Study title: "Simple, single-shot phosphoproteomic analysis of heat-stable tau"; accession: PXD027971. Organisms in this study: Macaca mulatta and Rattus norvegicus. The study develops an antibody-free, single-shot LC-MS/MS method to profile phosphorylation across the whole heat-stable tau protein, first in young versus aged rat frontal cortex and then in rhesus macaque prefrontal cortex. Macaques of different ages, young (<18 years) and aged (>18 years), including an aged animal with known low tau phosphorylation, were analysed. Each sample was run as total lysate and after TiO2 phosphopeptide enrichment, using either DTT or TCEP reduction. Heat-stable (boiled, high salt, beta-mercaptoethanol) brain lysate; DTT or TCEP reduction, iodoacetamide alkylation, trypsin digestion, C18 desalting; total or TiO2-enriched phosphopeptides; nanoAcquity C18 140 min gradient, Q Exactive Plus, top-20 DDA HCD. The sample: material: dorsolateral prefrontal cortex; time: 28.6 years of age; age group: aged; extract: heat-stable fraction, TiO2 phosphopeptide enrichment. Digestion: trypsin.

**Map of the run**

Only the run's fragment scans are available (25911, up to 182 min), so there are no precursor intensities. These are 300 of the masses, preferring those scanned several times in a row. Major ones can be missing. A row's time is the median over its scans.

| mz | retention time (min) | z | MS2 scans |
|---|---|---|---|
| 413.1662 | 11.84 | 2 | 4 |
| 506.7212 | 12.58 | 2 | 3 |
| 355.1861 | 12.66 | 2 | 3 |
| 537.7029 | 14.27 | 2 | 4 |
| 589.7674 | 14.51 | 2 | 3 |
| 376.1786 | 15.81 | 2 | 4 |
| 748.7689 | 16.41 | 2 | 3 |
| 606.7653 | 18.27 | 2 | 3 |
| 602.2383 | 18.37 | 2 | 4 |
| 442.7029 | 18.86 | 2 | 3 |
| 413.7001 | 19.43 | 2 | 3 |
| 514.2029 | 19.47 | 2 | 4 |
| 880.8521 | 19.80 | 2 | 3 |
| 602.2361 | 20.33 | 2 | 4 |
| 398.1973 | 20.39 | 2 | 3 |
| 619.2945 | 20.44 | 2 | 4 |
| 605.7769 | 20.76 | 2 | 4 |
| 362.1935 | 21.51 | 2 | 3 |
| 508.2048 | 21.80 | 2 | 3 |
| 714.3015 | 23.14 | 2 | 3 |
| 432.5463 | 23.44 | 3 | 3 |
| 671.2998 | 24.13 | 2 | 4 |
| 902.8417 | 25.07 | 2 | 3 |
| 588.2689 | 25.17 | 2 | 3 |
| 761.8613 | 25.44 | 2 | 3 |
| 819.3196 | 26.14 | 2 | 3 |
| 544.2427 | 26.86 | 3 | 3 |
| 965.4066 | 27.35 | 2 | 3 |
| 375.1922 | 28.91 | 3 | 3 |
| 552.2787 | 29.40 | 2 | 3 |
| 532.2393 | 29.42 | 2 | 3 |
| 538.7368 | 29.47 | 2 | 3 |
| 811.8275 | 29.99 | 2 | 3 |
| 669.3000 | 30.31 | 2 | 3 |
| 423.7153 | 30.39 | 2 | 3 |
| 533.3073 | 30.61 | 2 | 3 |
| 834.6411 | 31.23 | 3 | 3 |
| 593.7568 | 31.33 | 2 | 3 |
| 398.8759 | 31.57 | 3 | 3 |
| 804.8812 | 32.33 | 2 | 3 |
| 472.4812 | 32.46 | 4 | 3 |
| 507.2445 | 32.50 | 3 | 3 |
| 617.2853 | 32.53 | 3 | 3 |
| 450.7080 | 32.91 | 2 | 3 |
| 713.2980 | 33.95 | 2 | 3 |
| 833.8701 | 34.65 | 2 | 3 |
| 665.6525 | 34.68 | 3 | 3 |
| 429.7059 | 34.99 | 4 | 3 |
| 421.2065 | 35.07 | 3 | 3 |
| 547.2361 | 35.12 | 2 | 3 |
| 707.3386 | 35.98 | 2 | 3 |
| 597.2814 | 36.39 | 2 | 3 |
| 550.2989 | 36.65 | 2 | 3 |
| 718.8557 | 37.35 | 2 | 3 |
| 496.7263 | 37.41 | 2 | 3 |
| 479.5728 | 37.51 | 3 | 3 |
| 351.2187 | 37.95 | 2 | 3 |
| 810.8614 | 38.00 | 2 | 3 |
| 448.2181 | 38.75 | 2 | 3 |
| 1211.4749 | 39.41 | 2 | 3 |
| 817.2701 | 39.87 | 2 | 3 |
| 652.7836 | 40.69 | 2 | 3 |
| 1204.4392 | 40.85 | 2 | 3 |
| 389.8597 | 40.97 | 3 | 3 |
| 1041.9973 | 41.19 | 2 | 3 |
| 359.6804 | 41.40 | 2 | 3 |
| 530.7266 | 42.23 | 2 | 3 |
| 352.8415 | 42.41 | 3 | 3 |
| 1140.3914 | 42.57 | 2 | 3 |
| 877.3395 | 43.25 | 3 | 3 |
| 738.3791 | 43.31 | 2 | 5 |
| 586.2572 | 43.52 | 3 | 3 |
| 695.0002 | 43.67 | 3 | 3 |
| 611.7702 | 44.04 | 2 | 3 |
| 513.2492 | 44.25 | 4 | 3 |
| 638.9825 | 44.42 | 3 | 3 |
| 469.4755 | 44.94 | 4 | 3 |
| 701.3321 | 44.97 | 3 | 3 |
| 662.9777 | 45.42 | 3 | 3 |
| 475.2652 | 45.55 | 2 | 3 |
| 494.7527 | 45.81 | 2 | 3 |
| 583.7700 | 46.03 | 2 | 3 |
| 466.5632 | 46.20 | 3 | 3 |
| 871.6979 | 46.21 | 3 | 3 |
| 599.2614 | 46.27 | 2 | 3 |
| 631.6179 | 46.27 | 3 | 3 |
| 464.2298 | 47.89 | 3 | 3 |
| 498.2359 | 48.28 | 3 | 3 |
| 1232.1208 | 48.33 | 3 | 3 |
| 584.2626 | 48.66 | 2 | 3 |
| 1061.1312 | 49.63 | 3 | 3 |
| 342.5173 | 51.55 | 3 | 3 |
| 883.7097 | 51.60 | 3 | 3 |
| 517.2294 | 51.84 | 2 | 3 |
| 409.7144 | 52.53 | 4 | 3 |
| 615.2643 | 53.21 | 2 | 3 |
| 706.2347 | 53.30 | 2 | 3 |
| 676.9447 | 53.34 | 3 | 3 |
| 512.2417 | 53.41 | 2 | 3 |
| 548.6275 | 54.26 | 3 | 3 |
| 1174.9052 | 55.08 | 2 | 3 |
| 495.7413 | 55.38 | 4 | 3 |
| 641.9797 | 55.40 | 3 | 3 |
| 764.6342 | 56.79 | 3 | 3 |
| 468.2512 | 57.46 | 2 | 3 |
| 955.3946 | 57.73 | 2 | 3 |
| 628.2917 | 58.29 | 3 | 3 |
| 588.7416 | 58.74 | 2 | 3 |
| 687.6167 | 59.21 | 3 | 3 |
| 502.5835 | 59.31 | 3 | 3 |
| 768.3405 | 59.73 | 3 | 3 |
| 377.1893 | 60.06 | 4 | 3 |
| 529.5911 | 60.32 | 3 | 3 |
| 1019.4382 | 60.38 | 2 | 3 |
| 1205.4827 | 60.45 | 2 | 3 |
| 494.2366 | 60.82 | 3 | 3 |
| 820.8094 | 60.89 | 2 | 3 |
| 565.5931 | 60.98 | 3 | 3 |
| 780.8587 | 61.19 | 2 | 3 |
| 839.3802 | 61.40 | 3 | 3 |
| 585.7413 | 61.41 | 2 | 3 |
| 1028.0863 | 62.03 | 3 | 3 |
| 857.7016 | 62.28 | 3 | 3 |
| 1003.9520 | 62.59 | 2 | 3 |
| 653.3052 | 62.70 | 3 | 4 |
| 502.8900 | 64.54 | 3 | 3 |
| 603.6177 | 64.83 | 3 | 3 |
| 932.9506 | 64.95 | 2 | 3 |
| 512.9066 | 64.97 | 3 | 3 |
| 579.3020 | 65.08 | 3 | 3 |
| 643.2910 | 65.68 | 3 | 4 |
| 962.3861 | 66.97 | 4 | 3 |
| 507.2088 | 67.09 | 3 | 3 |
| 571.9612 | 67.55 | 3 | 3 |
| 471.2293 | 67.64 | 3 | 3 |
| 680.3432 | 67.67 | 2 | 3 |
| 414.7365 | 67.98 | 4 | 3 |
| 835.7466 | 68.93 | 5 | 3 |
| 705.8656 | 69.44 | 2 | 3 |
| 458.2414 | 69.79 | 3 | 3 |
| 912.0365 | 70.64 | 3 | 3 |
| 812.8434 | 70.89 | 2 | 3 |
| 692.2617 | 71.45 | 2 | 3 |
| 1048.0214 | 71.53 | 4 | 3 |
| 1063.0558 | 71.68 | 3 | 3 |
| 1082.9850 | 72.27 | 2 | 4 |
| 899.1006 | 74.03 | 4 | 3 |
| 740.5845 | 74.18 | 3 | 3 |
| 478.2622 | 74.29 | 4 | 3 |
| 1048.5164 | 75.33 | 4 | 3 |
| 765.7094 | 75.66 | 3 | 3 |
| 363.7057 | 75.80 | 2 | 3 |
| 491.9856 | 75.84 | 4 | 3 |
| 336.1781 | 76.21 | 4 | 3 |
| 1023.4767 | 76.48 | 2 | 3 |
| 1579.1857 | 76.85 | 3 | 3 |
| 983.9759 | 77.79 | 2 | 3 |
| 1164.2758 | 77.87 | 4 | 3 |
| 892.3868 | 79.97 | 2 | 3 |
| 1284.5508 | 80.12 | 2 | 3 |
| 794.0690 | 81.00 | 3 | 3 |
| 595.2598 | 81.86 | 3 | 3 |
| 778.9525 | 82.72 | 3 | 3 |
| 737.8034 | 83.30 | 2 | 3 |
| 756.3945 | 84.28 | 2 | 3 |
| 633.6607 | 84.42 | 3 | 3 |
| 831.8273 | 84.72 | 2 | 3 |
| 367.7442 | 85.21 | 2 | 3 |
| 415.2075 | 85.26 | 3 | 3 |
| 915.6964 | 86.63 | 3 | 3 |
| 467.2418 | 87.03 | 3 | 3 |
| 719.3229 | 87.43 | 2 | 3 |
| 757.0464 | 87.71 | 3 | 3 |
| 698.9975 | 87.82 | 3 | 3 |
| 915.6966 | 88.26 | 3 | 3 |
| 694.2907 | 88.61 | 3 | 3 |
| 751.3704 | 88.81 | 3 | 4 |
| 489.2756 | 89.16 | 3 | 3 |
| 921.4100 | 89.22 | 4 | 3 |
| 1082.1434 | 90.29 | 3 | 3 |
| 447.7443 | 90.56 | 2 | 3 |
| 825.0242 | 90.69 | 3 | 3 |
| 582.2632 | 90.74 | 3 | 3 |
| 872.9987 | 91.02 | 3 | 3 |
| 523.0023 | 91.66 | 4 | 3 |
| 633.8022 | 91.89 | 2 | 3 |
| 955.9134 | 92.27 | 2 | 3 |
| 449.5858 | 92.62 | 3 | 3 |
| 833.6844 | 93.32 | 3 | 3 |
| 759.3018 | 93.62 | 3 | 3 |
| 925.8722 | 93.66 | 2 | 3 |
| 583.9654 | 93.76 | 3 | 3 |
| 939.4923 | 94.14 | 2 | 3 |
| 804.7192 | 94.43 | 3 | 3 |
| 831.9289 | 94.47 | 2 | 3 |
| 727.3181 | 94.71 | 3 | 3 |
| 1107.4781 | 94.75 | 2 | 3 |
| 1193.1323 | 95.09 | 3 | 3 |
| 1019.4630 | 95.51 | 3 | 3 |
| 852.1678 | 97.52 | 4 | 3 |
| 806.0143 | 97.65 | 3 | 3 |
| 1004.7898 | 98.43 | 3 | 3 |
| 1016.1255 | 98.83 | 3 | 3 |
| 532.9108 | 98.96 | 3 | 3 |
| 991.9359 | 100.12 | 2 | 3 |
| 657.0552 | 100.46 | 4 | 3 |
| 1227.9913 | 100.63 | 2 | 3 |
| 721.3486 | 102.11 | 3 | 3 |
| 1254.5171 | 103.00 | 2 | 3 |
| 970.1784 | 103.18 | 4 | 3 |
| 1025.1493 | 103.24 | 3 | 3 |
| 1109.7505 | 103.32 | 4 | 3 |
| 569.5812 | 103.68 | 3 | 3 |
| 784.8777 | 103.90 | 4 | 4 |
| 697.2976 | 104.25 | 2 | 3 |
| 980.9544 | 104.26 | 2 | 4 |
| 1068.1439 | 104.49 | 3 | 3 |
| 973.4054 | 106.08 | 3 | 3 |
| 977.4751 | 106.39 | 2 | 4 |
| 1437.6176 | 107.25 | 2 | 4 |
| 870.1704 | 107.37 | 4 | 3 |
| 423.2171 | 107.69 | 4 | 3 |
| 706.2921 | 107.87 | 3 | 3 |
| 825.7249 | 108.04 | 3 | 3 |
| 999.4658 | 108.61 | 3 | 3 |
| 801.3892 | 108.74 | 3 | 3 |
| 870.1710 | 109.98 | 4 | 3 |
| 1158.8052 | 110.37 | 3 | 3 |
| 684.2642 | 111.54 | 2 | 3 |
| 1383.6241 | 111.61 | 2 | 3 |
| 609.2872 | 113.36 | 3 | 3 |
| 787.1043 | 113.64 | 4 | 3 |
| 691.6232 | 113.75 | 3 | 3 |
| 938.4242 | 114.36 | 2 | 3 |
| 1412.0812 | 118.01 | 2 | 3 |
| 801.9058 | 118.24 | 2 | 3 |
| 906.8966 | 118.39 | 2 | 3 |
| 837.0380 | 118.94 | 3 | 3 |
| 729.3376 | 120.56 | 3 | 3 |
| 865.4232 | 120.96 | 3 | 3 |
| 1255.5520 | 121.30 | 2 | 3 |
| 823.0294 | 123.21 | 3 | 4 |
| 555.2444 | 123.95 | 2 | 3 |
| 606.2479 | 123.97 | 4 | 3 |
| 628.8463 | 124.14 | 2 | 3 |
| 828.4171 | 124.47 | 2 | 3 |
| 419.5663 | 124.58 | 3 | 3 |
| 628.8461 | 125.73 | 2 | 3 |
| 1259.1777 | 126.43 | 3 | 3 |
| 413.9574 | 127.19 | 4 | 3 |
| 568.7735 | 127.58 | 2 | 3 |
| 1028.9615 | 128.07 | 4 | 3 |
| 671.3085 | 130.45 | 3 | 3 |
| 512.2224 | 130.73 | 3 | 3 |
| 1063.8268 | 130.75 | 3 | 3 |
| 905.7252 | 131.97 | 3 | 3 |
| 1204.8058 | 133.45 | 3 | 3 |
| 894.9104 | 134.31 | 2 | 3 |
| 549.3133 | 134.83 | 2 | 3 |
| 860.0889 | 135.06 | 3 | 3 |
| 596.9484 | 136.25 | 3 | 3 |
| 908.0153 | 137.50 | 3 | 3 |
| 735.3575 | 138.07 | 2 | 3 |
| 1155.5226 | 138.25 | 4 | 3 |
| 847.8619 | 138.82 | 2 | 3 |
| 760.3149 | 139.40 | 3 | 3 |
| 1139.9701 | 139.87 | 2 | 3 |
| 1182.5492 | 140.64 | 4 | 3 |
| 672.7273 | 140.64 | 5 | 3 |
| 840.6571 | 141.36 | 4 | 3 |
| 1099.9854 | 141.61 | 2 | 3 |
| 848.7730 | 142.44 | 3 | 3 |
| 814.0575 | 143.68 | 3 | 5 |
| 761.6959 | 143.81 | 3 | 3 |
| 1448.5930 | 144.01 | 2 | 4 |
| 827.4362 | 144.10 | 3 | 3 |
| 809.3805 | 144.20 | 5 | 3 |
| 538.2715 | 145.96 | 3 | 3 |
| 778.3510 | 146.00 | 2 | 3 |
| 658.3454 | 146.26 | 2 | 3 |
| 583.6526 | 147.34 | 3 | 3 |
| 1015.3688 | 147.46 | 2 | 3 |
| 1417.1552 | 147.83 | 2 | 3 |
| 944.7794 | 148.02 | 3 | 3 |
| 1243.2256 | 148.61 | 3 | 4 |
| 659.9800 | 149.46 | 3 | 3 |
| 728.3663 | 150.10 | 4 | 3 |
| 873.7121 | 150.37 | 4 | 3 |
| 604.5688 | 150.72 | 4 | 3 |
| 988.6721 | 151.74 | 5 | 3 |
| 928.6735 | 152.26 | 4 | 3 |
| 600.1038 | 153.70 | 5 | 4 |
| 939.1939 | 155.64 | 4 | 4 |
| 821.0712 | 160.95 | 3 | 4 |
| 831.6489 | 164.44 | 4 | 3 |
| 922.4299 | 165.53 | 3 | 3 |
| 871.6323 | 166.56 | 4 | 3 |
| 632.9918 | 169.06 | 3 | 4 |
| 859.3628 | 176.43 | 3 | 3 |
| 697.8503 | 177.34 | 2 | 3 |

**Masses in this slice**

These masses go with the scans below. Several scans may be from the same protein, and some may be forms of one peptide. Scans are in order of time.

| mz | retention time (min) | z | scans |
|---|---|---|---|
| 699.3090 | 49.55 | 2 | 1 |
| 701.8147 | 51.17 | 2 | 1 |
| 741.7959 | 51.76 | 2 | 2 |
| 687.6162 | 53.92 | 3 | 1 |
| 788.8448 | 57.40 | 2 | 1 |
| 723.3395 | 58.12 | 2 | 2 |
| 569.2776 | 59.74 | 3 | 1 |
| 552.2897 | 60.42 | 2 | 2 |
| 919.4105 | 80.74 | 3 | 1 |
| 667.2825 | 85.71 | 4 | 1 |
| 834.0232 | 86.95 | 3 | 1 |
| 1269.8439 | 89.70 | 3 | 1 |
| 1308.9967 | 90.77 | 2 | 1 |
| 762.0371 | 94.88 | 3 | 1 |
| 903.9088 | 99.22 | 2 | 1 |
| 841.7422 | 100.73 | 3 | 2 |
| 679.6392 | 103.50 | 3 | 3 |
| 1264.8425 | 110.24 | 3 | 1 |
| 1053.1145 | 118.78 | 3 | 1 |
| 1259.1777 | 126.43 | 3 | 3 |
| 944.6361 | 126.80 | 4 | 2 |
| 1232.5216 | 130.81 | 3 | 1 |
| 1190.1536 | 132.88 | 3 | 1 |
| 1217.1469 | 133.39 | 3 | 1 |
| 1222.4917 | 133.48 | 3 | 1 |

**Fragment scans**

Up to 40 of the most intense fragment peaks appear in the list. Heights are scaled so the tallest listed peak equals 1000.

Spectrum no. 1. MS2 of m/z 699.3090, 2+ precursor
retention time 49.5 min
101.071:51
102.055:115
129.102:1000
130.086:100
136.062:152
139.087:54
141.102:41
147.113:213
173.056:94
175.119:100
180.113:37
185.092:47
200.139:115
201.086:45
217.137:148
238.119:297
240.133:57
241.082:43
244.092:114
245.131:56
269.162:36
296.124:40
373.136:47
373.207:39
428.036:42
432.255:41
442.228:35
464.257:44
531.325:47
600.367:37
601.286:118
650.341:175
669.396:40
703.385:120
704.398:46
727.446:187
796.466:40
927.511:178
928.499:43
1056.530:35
Fragment annotation: [(102.055, "imm(E)"), (129.102, "y1-H2O"), (130.086, "y1-NH3"), (147.113, "y1"), (173.056, "b2"), (244.092, "b3"), (373.136, "b4"), (432.255, "y3"), (464.257, "y8-H3PO4(2+)"), (531.325, "y4"), (727.446, "y6"), (796.466, "y7-H3PO4"), (927.511, "y8-H3PO4")]
Call: DGAEMS(ph)PVVERK (confidence 99%)

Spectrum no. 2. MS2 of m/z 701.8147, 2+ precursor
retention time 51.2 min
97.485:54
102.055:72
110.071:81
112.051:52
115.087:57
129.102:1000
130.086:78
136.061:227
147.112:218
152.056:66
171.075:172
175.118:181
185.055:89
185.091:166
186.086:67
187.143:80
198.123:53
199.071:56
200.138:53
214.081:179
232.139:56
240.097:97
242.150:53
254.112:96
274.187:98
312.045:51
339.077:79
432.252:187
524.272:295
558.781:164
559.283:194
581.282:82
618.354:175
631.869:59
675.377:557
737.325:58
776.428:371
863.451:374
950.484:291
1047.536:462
Fragment annotation: [(171.075, "b2-H2O"), (175.118, "y1"), (185.091, "internal PS"), (232.139, "y2"), (432.252, "y4"), (524.272, "y11(2+)"), (558.781, "y12-H3PO4(2+)"), (559.283, "y12-H3PO4(2+) 13C"), (618.354, "y6"), (675.377, "y7"), (776.428, "y8"), (863.451, "y9"), (950.484, "y10"), (1047.536, "y11")]
Call: TSS(ph)PSSTGSVSLGR (confidence 85%) / TS(ph)SPSSTGSVSLGR (confidence 10%)
The fragments leave the site open.

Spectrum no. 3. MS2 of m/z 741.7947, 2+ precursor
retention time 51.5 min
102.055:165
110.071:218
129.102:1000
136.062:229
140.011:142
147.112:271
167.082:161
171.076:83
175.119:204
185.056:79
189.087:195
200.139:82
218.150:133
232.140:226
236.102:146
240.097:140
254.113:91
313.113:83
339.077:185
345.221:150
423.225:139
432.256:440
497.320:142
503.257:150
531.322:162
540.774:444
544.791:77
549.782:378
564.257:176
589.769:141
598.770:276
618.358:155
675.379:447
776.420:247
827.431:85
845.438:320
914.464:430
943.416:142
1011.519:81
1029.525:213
Against scan 2, the neutral mass is about 79.96 Da heavier. The peaks in common include that scan's y1, y2, y4, y6, y7 and y8. Shifted by that mass, divided by the ion's charge: that scan's y9 to 943.416, y11(2+) to 564.257.
Fragment annotation: [(171.076, "b2-H2O"), (175.119, "y1"), (189.087, "b2"), (232.140, "y2"), (345.221, "y3"), (423.225, "y9-H3PO4(2+)"), (432.256, "y4"), (531.322, "y5"), (564.257, "y11(2+)"), (598.770, "y12-H3PO4(2+)"), (618.358, "y6"), (675.379, "y7"), (776.420, "y8"), (845.438, "y9-H3PO4"), (943.416, "y9"), (1029.525, "y11-H3PO4")]
Call: TSS(ph)PSS(ph)TGSVSLGR (confidence 95%)

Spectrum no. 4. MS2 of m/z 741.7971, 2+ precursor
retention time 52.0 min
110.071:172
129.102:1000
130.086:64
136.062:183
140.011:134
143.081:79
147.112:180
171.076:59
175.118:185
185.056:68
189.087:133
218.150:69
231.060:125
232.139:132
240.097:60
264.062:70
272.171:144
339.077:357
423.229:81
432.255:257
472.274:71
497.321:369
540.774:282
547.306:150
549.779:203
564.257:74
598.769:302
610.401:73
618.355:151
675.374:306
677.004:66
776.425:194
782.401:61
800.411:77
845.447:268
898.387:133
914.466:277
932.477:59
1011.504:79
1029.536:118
The same precursor as scan 3. Recurring here: scan 3's b2, y1, y2, y4, y6, y7, y8 and y11(2+).
Fragment annotation: [(171.076, "b2-H2O"), (175.118, "y1"), (189.087, "b2"), (232.139, "y2"), (423.229, "y9-H3PO4(2+)"), (432.255, "y4"), (564.257, "y11(2+)"), (598.769, "y12-H3PO4(2+)"), (618.355, "y6"), (675.374, "y7"), (776.425, "y8"), (845.447, "y9-H3PO4"), (932.477, "y10-H3PO4"), (1029.536, "y11-H3PO4")]
Call: TSS(ph)PSS(ph)TGSVSLGR (confidence 95%)

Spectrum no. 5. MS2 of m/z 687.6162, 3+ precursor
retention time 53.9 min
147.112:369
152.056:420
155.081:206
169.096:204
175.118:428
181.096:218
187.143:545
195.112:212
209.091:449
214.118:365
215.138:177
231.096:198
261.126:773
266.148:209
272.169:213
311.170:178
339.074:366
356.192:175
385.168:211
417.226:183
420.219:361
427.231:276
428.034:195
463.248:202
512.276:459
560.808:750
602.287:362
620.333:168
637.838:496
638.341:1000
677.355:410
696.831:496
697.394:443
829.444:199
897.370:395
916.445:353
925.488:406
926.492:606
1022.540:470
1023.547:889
Fragment annotation: [(175.118, "y1"), (214.118, "b3"), (356.192, "b5"), (427.231, "b6")]
Call: AAAAAAAAQM(ox)HAKNGGGS(ph)SS(ph)R (confidence 25%) / AAAAAAAAQM(ox)HAKNGGGS(ph)S(ph)SR (confidence 20%) / AAAAAAAAQM(ox)HAKNGGGSS(ph)S(ph)R (confidence 15%) / none of these (confidence 40%)
The fragments leave the site open.

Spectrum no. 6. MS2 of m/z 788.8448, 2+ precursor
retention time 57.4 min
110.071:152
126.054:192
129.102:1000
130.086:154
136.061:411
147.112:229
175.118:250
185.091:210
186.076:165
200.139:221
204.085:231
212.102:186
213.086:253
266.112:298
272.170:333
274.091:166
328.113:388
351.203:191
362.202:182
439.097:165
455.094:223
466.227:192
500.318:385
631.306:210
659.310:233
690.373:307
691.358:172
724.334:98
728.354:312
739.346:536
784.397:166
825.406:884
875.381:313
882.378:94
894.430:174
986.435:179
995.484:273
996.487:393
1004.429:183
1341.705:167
Fragment annotation: [(129.102, "y1-H2O"), (130.086, "y1-NH3"), (147.112, "y1"), (266.112, "b3-H2O"), (362.202, "y4"), (466.227, "b5-H2O"), (631.306, "y7"), (724.334, "y15(2+)"), (728.354, "y8"), (825.406, "y9"), (894.430, "y10-H3PO4"), (995.484, "y11-H3PO4")]
Call: EGPLSTS(ph)PPPGDTGGK (confidence 90%) / EGPLS(ph)TSPPPGDTGGK (confidence 5%)
The fragments leave the site open.

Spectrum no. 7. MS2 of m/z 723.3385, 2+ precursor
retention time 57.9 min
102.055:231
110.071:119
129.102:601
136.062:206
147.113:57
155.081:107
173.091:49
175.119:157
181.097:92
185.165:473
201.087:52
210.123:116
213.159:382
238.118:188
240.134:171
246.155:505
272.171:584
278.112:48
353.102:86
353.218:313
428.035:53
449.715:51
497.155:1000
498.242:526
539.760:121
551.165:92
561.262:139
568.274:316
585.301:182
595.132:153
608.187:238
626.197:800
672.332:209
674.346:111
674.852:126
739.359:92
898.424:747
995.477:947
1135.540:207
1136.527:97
Fragment annotation: [(102.055, "imm(E)"), (175.119, "y1"), (185.165, "a2"), (213.159, "b2"), (272.171, "y2"), (353.218, "b4-H3PO4"), (449.715, "y8(2+)"), (498.242, "y9(2+)"), (539.760, "y10-H3PO4(2+)"), (568.274, "y5-NH3"), (585.301, "y5"), (672.332, "y6"), (674.346, "parent-H3PO4(2+)"), (674.852, "parent-H3PO4(2+) 13C"), (898.424, "y8"), (995.477, "y9"), (1135.540, "y11-H3PO4")]
Call: LVGT(ph)PPESPSEPR (confidence 99%)

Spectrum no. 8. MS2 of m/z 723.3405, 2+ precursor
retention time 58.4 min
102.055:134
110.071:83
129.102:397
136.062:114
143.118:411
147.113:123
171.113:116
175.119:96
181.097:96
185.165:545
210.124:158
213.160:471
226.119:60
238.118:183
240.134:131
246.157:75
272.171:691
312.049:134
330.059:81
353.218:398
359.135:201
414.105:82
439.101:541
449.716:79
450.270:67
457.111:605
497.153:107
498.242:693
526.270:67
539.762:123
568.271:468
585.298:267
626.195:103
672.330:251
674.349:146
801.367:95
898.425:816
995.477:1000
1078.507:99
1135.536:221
The same precursor as scan 7. Recurring here: that scan's y1, y2, y5, y6, y8, y8(2+), y9 and y9(2+).
Fragment annotation: [(102.055, "imm(E)"), (175.119, "y1"), (185.165, "a2"), (213.160, "b2"), (272.171, "y2"), (353.218, "b4-H3PO4"), (449.716, "y8(2+)"), (450.270, "b5-H3PO4"), (498.242, "y9(2+)"), (539.762, "y10-H3PO4(2+)"), (568.271, "y5-NH3"), (585.298, "y5"), (672.330, "y6"), (674.349, "parent-H3PO4(2+)"), (801.367, "y7"), (898.425, "y8"), (995.477, "y9"), (1078.507, "y10-H3PO4"), (1135.536, "y11-H3PO4")]
Call: LVGT(ph)PPESPSEPR (confidence 99%)

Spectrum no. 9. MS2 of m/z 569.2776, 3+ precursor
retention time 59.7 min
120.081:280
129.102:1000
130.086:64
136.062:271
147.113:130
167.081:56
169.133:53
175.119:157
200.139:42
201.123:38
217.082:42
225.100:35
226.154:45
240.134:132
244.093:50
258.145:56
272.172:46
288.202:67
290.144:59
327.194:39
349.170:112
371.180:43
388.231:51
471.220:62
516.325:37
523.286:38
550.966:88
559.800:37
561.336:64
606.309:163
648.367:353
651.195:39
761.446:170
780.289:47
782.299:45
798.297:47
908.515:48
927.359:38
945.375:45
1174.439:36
Fragment annotation: [(120.081, "b2-H2O(2+)"), (129.102, "y1-H2O"), (130.086, "y1-NH3"), (147.113, "y1"), (240.134, "b2-NH3"), (561.336, "y5"), (648.367, "y6"), (761.446, "y7"), (780.289, "b7-H2O"), (798.297, "b7"), (908.515, "y8"), (927.359, "b8-H2O"), (945.375, "b8")]
Call: KQSS(ph)EGTFLSSAQKK (confidence 50%) / KQS(ph)SEGTFLSSAQKK (confidence 40%)
The fragments leave the site open.

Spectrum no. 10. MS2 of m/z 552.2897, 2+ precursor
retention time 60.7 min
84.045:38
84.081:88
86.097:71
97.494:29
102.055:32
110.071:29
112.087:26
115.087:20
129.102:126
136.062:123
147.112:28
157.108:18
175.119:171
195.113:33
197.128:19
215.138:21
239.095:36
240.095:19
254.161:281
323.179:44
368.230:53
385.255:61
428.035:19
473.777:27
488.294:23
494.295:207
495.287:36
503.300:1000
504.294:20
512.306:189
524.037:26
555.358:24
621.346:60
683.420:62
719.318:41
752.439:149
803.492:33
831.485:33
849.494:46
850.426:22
Fragment annotation: [(84.045, "imm(Q-NH3)"), (86.097, "imm(L/I)"), (112.087, "imm(R-NH3)"), (157.108, "y1-H2O"), (175.119, "y1"), (254.161, "b2"), (323.179, "b3-H3PO4"), (368.230, "y3-NH3"), (385.255, "y3"), (503.300, "parent-H3PO4(2+)"), (555.358, "y5"), (621.346, "b6-H3PO4"), (683.420, "y6"), (719.318, "b6"), (752.439, "y7-H3PO4"), (831.485, "b8-H3PO4"), (849.494, "y8-H3PO4"), (850.426, "y7")]
Call: RPS(ph)QGLPIR (confidence 99%)

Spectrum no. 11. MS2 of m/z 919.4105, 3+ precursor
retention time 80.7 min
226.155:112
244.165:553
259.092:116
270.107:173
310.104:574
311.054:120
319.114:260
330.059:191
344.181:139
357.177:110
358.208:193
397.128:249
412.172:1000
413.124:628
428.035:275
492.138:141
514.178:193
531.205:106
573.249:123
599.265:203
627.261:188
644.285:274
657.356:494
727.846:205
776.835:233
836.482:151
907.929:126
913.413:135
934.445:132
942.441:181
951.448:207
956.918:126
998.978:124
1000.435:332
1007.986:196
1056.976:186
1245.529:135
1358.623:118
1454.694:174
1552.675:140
Fragment annotation: [(226.155, "y2-H2O"), (244.165, "y2"), (259.092, "internal EE"), (270.107, "b3-H2O"), (357.177, "internal ENL"), (358.208, "y3"), (514.178, "b5-NH3"), (531.205, "b5"), (627.261, "b6-NH3"), (644.285, "b6"), (657.356, "y6"), (727.846, "y14-H3PO4(2+)"), (776.835, "y14(2+)"), (907.929, "y18-H3PO4(2+)"), (951.448, "y19-H3PO4(2+)"), (956.918, "y18(2+)"), (1000.435, "y19(2+)"), (1007.986, "y20-H3PO4(2+)"), (1056.976, "y20(2+)"), (1454.694, "y14-H3PO4"), (1552.675, "y14")]
Call: ASEENLLSSSSVPSADRDSS(ph)PTTNPK (confidence 60%) / ASEENLLSSSSVPSADRDS(ph)SPTTNPK (confidence 15%) / ASEENLLSSSSVPS(ph)ADRDSSPTTNPK (confidence 10%)
The fragments leave the site open.

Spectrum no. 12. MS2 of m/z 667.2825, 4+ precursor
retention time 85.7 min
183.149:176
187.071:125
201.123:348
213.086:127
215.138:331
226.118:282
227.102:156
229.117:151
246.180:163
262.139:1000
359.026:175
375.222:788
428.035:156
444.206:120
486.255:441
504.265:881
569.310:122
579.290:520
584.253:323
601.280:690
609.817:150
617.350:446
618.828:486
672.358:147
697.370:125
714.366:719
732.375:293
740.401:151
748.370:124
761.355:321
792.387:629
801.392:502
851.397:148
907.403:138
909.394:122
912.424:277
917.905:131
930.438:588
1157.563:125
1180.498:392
Fragment annotation: [(187.071, "internal AD"), (201.123, "internal VE-CO"), (227.102, "internal EP"), (229.117, "internal VE"), (262.139, "y2"), (375.222, "y3"), (444.206, "internal KADE"), (486.255, "b4"), (504.265, "y4"), (579.290, "b10(2+)"), (584.253, "b5-NH3"), (601.280, "b5"), (617.350, "y5"), (714.366, "b6"), (732.375, "y6"), (801.392, "y7-H3PO4"), (930.438, "y8-H3PO4"), (1157.563, "b10")]
Call: KVEEDLKADEPS(ph)SEES(ph)DLEIDK as its M+1 isotope (confidence 55%) / KVEEDLKADEPSS(ph)EES(ph)DLEIDK as its M+1 isotope (confidence 45%)
The fragments leave the site open.

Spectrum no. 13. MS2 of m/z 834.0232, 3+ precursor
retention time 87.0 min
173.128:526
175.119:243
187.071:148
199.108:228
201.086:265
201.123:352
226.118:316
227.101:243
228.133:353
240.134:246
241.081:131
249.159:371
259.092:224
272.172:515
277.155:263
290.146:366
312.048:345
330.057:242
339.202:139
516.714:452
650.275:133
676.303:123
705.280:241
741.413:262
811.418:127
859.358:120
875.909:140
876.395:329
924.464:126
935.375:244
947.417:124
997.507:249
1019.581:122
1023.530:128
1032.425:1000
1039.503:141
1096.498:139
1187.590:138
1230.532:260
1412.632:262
Fragment annotation: [(175.119, "y1"), (290.146, "y2"), (339.202, "internal PQL"), (516.714, "y9(2+)"), (650.275, "y12-H3PO4(2+)"), (705.280, "y6"), (859.358, "b8-H2O"), (875.909, "y16-H3PO4(2+)"), (935.375, "y8"), (1032.425, "y9"), (1230.532, "y11"), (1412.632, "y13-H3PO4")]
Call: QSYGESPQLLS(ph)PTPTEGDQDDR (confidence 85%) / none of these (confidence 15%)

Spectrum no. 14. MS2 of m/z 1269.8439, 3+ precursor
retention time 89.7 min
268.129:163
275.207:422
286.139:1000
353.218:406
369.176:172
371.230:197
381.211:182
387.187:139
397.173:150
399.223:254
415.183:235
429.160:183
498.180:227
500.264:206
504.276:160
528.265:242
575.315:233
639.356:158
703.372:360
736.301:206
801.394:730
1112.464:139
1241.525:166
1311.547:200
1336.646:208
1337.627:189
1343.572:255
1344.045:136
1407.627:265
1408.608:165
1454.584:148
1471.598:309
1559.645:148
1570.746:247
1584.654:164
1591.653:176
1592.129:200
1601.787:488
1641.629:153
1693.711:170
Fragment annotation: [(268.129, "b3-H2O"), (275.207, "y2"), (286.139, "b3"), (371.230, "a4"), (381.211, "b4-H2O"), (399.223, "b4"), (429.160, "internal PDTD"), (504.276, "y4"), (528.265, "b5"), (575.315, "y5"), (703.372, "y6"), (736.301, "y12(2+)"), (1112.464, "y9"), (1454.584, "y12-NH3"), (1471.598, "y12")]
Call: EGVIEPDTDS(ph)PQEMGDENAEITEEM(ox)M(ox)DQANDKK (confidence 80%) / EGVIEPDT(ph)DSPQEMGDENAEITEEM(ox)M(ox)DQANDKK (confidence 5%)
The fragments leave the site open.

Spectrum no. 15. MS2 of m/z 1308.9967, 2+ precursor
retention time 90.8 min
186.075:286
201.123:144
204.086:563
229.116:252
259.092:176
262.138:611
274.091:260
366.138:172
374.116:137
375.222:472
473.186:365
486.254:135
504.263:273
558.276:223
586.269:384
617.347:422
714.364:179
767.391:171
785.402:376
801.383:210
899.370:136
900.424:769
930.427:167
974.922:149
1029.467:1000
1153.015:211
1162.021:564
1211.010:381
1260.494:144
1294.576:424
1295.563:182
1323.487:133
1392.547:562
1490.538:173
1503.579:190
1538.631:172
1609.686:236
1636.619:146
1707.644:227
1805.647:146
Fragment annotation: [(201.123, "a2"), (229.116, "b2"), (259.092, "internal EE"), (262.138, "y2"), (374.116, "internal EED"), (375.222, "y3"), (473.186, "b4"), (486.254, "y4-H2O"), (504.263, "y4"), (558.276, "a5"), (586.269, "b5"), (617.347, "y5"), (714.364, "b6"), (767.391, "b7-H2O"), (785.402, "b7"), (899.370, "y7"), (900.424, "b8"), (1029.467, "b9"), (1490.538, "y12-H3PO4"), (1805.647, "y15-H3PO4")]
Call: VEEDLKADEPS(ph)S(ph)EES(ph)DLEIDK (confidence 98%)

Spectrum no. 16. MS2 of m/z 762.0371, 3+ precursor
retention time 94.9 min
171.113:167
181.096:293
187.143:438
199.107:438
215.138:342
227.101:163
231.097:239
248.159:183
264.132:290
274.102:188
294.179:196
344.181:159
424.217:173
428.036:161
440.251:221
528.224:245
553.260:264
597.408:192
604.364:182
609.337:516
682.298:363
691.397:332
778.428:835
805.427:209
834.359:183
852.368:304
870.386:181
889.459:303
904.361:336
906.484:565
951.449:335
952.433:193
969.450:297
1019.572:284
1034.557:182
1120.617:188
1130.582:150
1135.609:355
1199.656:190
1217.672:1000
Fragment annotation: [(171.113, "internal PT-CO"), (181.096, "internal PT-H2O"), (187.143, "internal TI-CO"), (199.107, "internal PT"), (215.138, "internal TI"), (231.097, "internal TE"), (248.159, "y2"), (424.217, "b5-H3PO4"), (440.251, "internal PTIQ"), (553.260, "b6-H3PO4"), (604.364, "y6"), (609.337, "y12(2+)"), (682.298, "b7-H3PO4"), (691.397, "y7"), (778.428, "y8"), (870.386, "b9-H3PO4"), (889.459, "y9-NH3"), (906.484, "y9"), (969.450, "b10-H3PO4"), (1019.572, "y10"), (1120.617, "y11"), (1199.656, "y12-H2O"), (1217.672, "y12")]
Call: AT(ph)PATEESTVPTIQSSATLATK (confidence 70%) / ATPAT(ph)EESTVPTIQSSATLATK (confidence 20%) / ATPATEES(ph)TVPTIQSSATLATK (confidence 5%)
The fragments leave the site open.

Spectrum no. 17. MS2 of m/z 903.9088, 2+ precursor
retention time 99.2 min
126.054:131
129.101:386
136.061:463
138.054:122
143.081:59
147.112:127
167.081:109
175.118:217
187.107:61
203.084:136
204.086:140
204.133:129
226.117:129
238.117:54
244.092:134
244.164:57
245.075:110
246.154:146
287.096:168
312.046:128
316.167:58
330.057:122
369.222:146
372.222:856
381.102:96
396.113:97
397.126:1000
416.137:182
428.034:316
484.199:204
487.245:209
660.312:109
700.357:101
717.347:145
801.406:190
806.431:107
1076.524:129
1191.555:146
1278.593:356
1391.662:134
Fragment annotation: none
Call: not identified

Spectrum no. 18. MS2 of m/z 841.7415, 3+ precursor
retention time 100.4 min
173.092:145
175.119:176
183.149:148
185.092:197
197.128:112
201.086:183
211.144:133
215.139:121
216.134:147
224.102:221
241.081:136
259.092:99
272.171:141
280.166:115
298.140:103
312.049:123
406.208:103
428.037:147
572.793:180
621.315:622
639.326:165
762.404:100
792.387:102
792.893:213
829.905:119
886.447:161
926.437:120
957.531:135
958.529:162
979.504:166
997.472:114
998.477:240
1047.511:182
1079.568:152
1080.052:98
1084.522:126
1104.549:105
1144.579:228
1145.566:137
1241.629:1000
Fragment annotation: [(175.119, "y1"), (185.092, "internal PS"), (216.134, "internal SK"), (272.171, "y2"), (572.793, "y10(2+)"), (621.315, "y11(2+)"), (762.404, "y6"), (829.905, "y15(2+)"), (886.447, "y16(2+)"), (979.504, "y18(2+)"), (1047.511, "y9"), (1079.568, "y20(2+)"), (1144.579, "y10"), (1241.629, "y11")]
Call: ST(ph)PSLSVLSDSKPPPSTYQQAPR (confidence 45%) / S(ph)TPSLSVLSDSKPPPSTYQQAPR (confidence 30%) / STPS(ph)LSVLSDSKPPPSTYQQAPR (confidence 10%)
The fragments leave the site open.

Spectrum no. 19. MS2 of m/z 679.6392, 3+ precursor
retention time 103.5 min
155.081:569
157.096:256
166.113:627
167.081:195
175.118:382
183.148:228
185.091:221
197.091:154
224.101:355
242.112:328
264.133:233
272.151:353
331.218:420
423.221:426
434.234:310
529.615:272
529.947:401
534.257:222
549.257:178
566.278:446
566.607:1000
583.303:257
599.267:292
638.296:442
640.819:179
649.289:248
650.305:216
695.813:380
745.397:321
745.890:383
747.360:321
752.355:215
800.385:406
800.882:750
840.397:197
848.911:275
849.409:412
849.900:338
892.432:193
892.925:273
Fragment annotation: none
Call: unknown

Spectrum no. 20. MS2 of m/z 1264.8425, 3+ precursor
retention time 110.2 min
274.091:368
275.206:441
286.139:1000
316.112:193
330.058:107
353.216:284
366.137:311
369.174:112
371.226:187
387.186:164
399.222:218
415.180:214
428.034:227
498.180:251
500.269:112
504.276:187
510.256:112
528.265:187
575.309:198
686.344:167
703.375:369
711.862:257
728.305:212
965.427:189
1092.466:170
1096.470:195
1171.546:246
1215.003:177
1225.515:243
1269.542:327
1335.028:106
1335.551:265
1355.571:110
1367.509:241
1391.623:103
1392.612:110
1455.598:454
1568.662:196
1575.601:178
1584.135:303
Fragment annotation: [(275.206, "y2"), (286.139, "b3"), (371.226, "a4"), (399.222, "b4"), (500.269, "a5"), (504.276, "y4"), (510.256, "b5-H2O"), (528.265, "b5"), (575.309, "y5"), (686.344, "y6-NH3"), (703.375, "y6"), (728.305, "y12(2+)"), (965.427, "y8"), (1092.466, "y19(2+)"), (1096.470, "y9"), (1225.515, "y10"), (1335.028, "y23(2+)"), (1455.598, "y12"), (1568.662, "y13"), (1575.601, "y27-NH3(2+)")]
Call: EGVIEPDTDS(ph)PQEMGDENAEITEEMM(ox)DQANDKK as its M+1 isotope (confidence 75%) / EGVIEPDT(ph)DSPQEMGDENAEITEEMM(ox)DQANDKK as its M+1 isotope (confidence 10%) / none of these (confidence 15%)
The fragments leave the site open.

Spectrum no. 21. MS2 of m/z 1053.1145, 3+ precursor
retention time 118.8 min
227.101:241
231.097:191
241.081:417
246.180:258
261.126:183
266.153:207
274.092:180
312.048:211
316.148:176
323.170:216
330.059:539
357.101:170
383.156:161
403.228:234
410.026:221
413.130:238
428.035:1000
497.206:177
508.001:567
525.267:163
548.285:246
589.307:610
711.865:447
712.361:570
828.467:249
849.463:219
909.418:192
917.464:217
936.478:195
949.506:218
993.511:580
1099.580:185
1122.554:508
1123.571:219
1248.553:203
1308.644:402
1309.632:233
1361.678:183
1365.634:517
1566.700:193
Fragment annotation: [(403.228, "y3"), (413.130, "b4-H2O"), (589.307, "y4"), (849.463, "y6"), (909.418, "b9-H3PO4"), (936.478, "y7"), (993.511, "y8"), (1122.554, "y9"), (1365.634, "y12"), (1566.700, "y15")]
Call: EGEDVPRGS(ph)PEGDGQGGSGGEEGSFIWVER as its M+1 isotope (confidence 85%) / none of these (confidence 15%)

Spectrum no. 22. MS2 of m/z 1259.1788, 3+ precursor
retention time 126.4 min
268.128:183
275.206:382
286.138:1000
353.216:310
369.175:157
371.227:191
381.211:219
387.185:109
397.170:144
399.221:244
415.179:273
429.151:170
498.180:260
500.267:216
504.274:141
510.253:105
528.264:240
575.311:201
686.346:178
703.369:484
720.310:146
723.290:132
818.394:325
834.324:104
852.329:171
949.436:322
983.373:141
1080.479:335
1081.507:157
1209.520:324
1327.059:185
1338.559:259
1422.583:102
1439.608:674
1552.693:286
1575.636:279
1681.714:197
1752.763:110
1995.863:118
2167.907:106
Fragment annotation: [(268.128, "b3-H2O"), (275.206, "y2"), (286.138, "b3"), (371.227, "a4"), (381.211, "b4-H2O"), (399.221, "b4"), (500.267, "a5"), (504.274, "y4"), (510.253, "b5-H2O"), (528.264, "b5"), (575.311, "y5"), (686.346, "y6-NH3"), (703.369, "y6"), (720.310, "y12(2+)"), (818.394, "y7"), (949.436, "y8"), (1080.479, "y9"), (1209.520, "y10"), (1327.059, "y23(2+)"), (1338.559, "y11"), (1422.583, "y12-NH3"), (1439.608, "y12"), (1552.693, "y13"), (1575.636, "y28-H3PO4(2+)"), (1681.714, "y14"), (1752.763, "y15"), (1995.863, "y17"), (2167.907, "y19")]
Call: EGVIEPDTDS(ph)PQEMGDENAEITEEMMDQANDKK (confidence 85%) / EGVIEPDT(ph)DSPQEMGDENAEITEEMMDQANDKK (confidence 10%)
The fragments leave the site open.

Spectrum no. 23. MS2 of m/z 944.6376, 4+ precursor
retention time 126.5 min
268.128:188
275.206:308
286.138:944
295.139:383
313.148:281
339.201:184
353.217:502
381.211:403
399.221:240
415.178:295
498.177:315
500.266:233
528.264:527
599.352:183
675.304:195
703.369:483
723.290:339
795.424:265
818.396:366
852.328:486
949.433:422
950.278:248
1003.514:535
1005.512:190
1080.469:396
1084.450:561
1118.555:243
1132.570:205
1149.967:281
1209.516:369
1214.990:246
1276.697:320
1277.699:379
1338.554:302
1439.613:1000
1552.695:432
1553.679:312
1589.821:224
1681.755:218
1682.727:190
Same neutral mass as scan 22, in a different charge state and at about the same time. Recurring here: scan 22's y6, y7, y8, y9, y10, y11, y12 and y13.
Fragment annotation: [(268.128, "b3-H2O"), (275.206, "y2"), (286.138, "b3"), (381.211, "b4-H2O"), (399.221, "b4"), (500.266, "a5"), (528.264, "b5"), (703.369, "y6"), (818.396, "y7"), (949.433, "y8"), (1080.469, "y9"), (1084.450, "y19(2+)"), (1149.967, "y20(2+)"), (1209.516, "y10"), (1338.554, "y11"), (1439.613, "y12"), (1552.695, "y13"), (1681.755, "y14")]
Call: EGVIEPDTDS(ph)PQEMGDENAEITEEMMDQANDKK (confidence 80%) / EGVIEPDT(ph)DSPQEMGDENAEITEEMMDQANDKK (confidence 10%)
The fragments leave the site open.

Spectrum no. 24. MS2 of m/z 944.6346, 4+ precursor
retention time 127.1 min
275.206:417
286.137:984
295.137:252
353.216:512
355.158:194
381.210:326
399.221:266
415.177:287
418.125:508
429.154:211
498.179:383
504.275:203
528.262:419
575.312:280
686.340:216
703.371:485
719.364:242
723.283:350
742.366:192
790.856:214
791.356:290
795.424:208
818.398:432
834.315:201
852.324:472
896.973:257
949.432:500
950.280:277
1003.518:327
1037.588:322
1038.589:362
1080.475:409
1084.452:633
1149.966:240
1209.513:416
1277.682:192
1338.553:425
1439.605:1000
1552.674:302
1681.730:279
Same neutral mass as scan 22, in a different charge state. Recurring here: that scan's y7, y8, y9, y10, y11, y12, y13 and y14.
Fragment annotation: [(275.206, "y2"), (286.137, "b3"), (355.158, "internal PQE"), (381.210, "b4-H2O"), (399.221, "b4"), (504.275, "y4"), (528.262, "b5"), (575.312, "y5"), (686.340, "y6-NH3"), (703.371, "y6"), (818.398, "y7"), (949.432, "y8"), (1080.475, "y9"), (1084.452, "y19(2+)"), (1149.966, "y20(2+)"), (1209.513, "y10"), (1338.553, "y11"), (1439.605, "y12"), (1552.674, "y13"), (1681.730, "y14")]
Call: EGVIEPDTDS(ph)PQEMGDENAEITEEMMDQANDKK (confidence 90%) / EGVIEPDT(ph)DSPQEMGDENAEITEEMMDQANDKK (confidence 10%)
The fragments leave the site open.

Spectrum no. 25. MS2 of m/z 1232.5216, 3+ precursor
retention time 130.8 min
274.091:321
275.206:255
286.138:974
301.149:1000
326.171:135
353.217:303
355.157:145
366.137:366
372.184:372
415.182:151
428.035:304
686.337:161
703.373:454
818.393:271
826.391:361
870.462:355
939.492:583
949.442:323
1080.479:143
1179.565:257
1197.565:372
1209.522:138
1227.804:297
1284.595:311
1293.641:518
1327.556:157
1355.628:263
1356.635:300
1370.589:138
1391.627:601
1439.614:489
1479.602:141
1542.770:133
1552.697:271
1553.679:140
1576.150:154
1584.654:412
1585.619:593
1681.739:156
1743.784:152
Against scan 24, the neutral mass is about 79.97 Da lighter. The peaks in common include that scan's y6, y7, y8, y9, y10, y12, y13 and y14.
Fragment annotation: [(275.206, "y2"), (286.138, "b3"), (703.373, "y6"), (818.393, "y7"), (949.442, "y8"), (1080.479, "y9"), (1209.522, "y10"), (1439.614, "y12"), (1552.697, "y13"), (1576.150, "y28-NH3(2+)"), (1584.654, "y28(2+)"), (1681.739, "y14")]
Call: EGVIEPDTDSPQEMGDENAEITEEMMDQANDKK (confidence 90%)

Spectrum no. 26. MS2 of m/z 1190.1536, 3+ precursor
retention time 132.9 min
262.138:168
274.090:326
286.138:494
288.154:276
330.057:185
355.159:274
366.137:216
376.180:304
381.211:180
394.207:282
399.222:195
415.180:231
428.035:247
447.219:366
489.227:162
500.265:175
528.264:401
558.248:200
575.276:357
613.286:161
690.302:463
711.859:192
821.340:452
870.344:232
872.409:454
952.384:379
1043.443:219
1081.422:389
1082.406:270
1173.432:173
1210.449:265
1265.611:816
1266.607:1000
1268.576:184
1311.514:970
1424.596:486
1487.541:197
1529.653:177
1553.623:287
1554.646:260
Fragment annotation: [(262.138, "y2"), (286.138, "b3"), (355.159, "internal PQE"), (376.180, "y3"), (381.211, "b4-H2O"), (399.222, "b4"), (447.219, "y4"), (500.265, "a5"), (528.264, "b5"), (558.248, "y5-NH3"), (575.276, "y5"), (690.302, "y6"), (821.340, "y7"), (952.384, "y8"), (1043.443, "b10"), (1081.422, "y9"), (1311.514, "y11"), (1424.596, "y12"), (1553.623, "y13")]
Call: EGVIEPDTDSPQEMGDENAEITEEMMDQANDK as its M+1 isotope (confidence 70%) / EGVIEPDTDSPQEMGDEN(deam)AEITEEMMDQANDK (confidence 25%) / EGVIEPDTDSPQ(deam)EMGDENAEITEEMMDQANDK (confidence 5%)
Either deamidation, or the instrument picked a heavier isotope.

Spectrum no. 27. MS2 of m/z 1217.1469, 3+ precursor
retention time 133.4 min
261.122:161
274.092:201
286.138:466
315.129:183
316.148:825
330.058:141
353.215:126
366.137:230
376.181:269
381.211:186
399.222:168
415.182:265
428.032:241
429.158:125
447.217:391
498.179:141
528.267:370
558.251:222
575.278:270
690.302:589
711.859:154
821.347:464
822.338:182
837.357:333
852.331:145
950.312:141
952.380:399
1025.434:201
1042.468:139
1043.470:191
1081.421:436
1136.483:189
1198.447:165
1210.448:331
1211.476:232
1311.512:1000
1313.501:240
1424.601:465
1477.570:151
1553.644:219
Fragment annotation: [(286.138, "b3"), (315.129, "internal ENA"), (376.181, "y3"), (381.211, "b4-H2O"), (399.222, "b4"), (429.158, "internal PDTD"), (447.217, "y4"), (528.267, "b5"), (558.251, "y5-NH3"), (575.278, "y5"), (690.302, "y6"), (821.347, "y7"), (952.380, "y8"), (1025.434, "b10-H3PO4"), (1081.421, "y9"), (1311.512, "y11"), (1424.601, "y12"), (1477.570, "b13"), (1553.644, "y13")]
Call: EGVIEPDTDS(ph)PQEMGDENAEITEEMMDQANDK as its M+2 isotope (confidence 85%) / EGVIEPDT(ph)DSPQEMGDENAEITEEMMDQANDK as its M+2 isotope (confidence 10%)
The fragments leave the site open.

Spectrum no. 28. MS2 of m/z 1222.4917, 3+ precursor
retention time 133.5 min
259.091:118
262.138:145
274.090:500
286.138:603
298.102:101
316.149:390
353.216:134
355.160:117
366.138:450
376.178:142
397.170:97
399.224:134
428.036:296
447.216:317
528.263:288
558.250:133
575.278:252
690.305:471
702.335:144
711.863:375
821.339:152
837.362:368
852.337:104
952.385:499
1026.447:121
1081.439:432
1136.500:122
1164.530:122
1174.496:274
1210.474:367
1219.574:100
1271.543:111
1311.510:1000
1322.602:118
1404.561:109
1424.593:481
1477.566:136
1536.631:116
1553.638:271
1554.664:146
Fragment annotation: [(259.091, "internal EE"), (262.138, "y2"), (286.138, "b3"), (355.160, "internal PQE"), (376.178, "y3"), (399.224, "b4"), (447.216, "y4"), (528.263, "b5"), (558.250, "y5-NH3"), (575.278, "y5"), (690.305, "y6"), (821.339, "y7"), (952.385, "y8"), (1081.439, "y9"), (1210.474, "y10"), (1311.510, "y11"), (1424.593, "y12"), (1477.566, "b13"), (1536.631, "y13-NH3"), (1553.638, "y13")]
Call: EGVIEPDTDS(ph)PQEM(ox)GDENAEITEEMMDQANDK as its M+2 isotope (confidence 85%) / EGVIEPDT(ph)DSPQEM(ox)GDENAEITEEMMDQANDK as its M+2 isotope (confidence 10%)
The fragments leave the site open.

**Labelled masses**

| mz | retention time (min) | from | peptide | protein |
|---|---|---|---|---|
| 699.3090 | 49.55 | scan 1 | DGAEMS(ph)PVVERK | PALM3 |
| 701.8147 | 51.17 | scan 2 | TSS(ph)PSSTGSVSLGR (site uncertain) | ABLIM2 |
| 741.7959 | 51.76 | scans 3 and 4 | TSS(ph)PSS(ph)TGSVSLGR | ABLIM2 |
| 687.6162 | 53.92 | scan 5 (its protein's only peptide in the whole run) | AAAAAAAAQM(ox)HAKNGGGS(ph)SS(ph)R (only a guess) | MTCL3, if the peptide is right (rests on one peptide) |
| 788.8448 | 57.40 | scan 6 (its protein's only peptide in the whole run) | EGPLSTS(ph)PPPGDTGGK (site uncertain) | RUSC1 (rests on one peptide) |
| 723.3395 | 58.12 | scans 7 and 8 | LVGT(ph)PPESPSEPR | PALM3 |
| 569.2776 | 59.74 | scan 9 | KQSS(ph)EGTFLSSAQKK (site uncertain) | TOM1L2 |
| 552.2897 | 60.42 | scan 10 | RPS(ph)QGLPIR | a variant or close relative of TNKS1BP1 |
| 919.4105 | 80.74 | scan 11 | ASEENLLSSSSVPSADRDSS(ph)PTTNPK (site uncertain) | EIF4ENIF1 |
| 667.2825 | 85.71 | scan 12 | KVEEDLKADEPS(ph)SEES(ph)DLEIDK as its M+1 isotope (site uncertain) | STI1 domain-containing protein (G7N3X8) |
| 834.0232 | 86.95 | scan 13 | QSYGESPQLLS(ph)PTPTEGDQDDR | ABLIM2 |
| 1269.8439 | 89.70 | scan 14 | EGVIEPDTDS(ph)PQEMGDENAEITEEM(ox)M(ox)DQANDKK (site uncertain) | STI1 domain-containing protein (G7N3X8) |
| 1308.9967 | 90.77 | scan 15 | VEEDLKADEPS(ph)S(ph)EES(ph)DLEIDK | STI1 domain-containing protein (G7N3X8) |
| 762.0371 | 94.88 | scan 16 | AT(ph)PATEESTVPTIQSSATLATK (site uncertain) | CAMKV |
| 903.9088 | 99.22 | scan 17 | unlabelled | - |
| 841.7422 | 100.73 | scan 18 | ST(ph)PSLSVLSDSKPPPSTYQQAPR (site uncertain) | ABLIM2 |
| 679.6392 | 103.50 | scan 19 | unlabelled | - |
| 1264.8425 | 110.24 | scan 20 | EGVIEPDTDS(ph)PQEMGDENAEITEEMM(ox)DQANDKK as its M+1 isotope (uncertain) | STI1 domain-containing protein (G7N3X8), if the peptide is right |
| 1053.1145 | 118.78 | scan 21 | EGEDVPRGS(ph)PEGDGQGGSGGEEGSFIWVER as its M+1 isotope | PALM3 |
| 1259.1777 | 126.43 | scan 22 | EGVIEPDTDS(ph)PQEMGDENAEITEEMMDQANDKK (site uncertain) | STI1 domain-containing protein (G7N3X8) |
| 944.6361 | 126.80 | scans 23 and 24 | EGVIEPDTDS(ph)PQEMGDENAEITEEMMDQANDKK (site uncertain) | STI1 domain-containing protein (G7N3X8) |
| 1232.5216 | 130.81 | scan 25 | EGVIEPDTDSPQEMGDENAEITEEMMDQANDKK | STI1 domain-containing protein (G7N3X8) |
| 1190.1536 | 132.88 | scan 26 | EGVIEPDTDSPQEMGDENAEITEEMMDQANDK as its M+1 isotope (uncertain) | STI1 domain-containing protein (G7N3X8) |
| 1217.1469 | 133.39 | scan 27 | EGVIEPDTDS(ph)PQEMGDENAEITEEMMDQANDK as its M+2 isotope (site uncertain) | STI1 domain-containing protein (G7N3X8) |
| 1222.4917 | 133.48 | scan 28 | EGVIEPDTDS(ph)PQEM(ox)GDENAEITEEMMDQANDK as its M+2 isotope (site uncertain) | STI1 domain-containing protein (G7N3X8) |

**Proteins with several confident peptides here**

- Scans 1, 7, 8 and 21: 3 peptides of Paralemmin 3 (PALM3, F7FV52). These scans cover residues 163-175, 332-361 and 430-441 of its 732 residues.
- Scans 2, 3, 4, 13 and 18: 3 peptides of Actin-binding LIM protein 2 (ABLIM2, H9G0T0). These scans cover residues 345-366, 373-386 and 440-462 of its 617 residues.
- Scans 12, 14, 15, 22, 23, 24, 25, 26, 27 and 28: 4 peptides of STI1 domain-containing protein (EGK_03075, G7N3X8). These scans cover residues 64-118 of its 371 residues. Scan 20 may belong here too.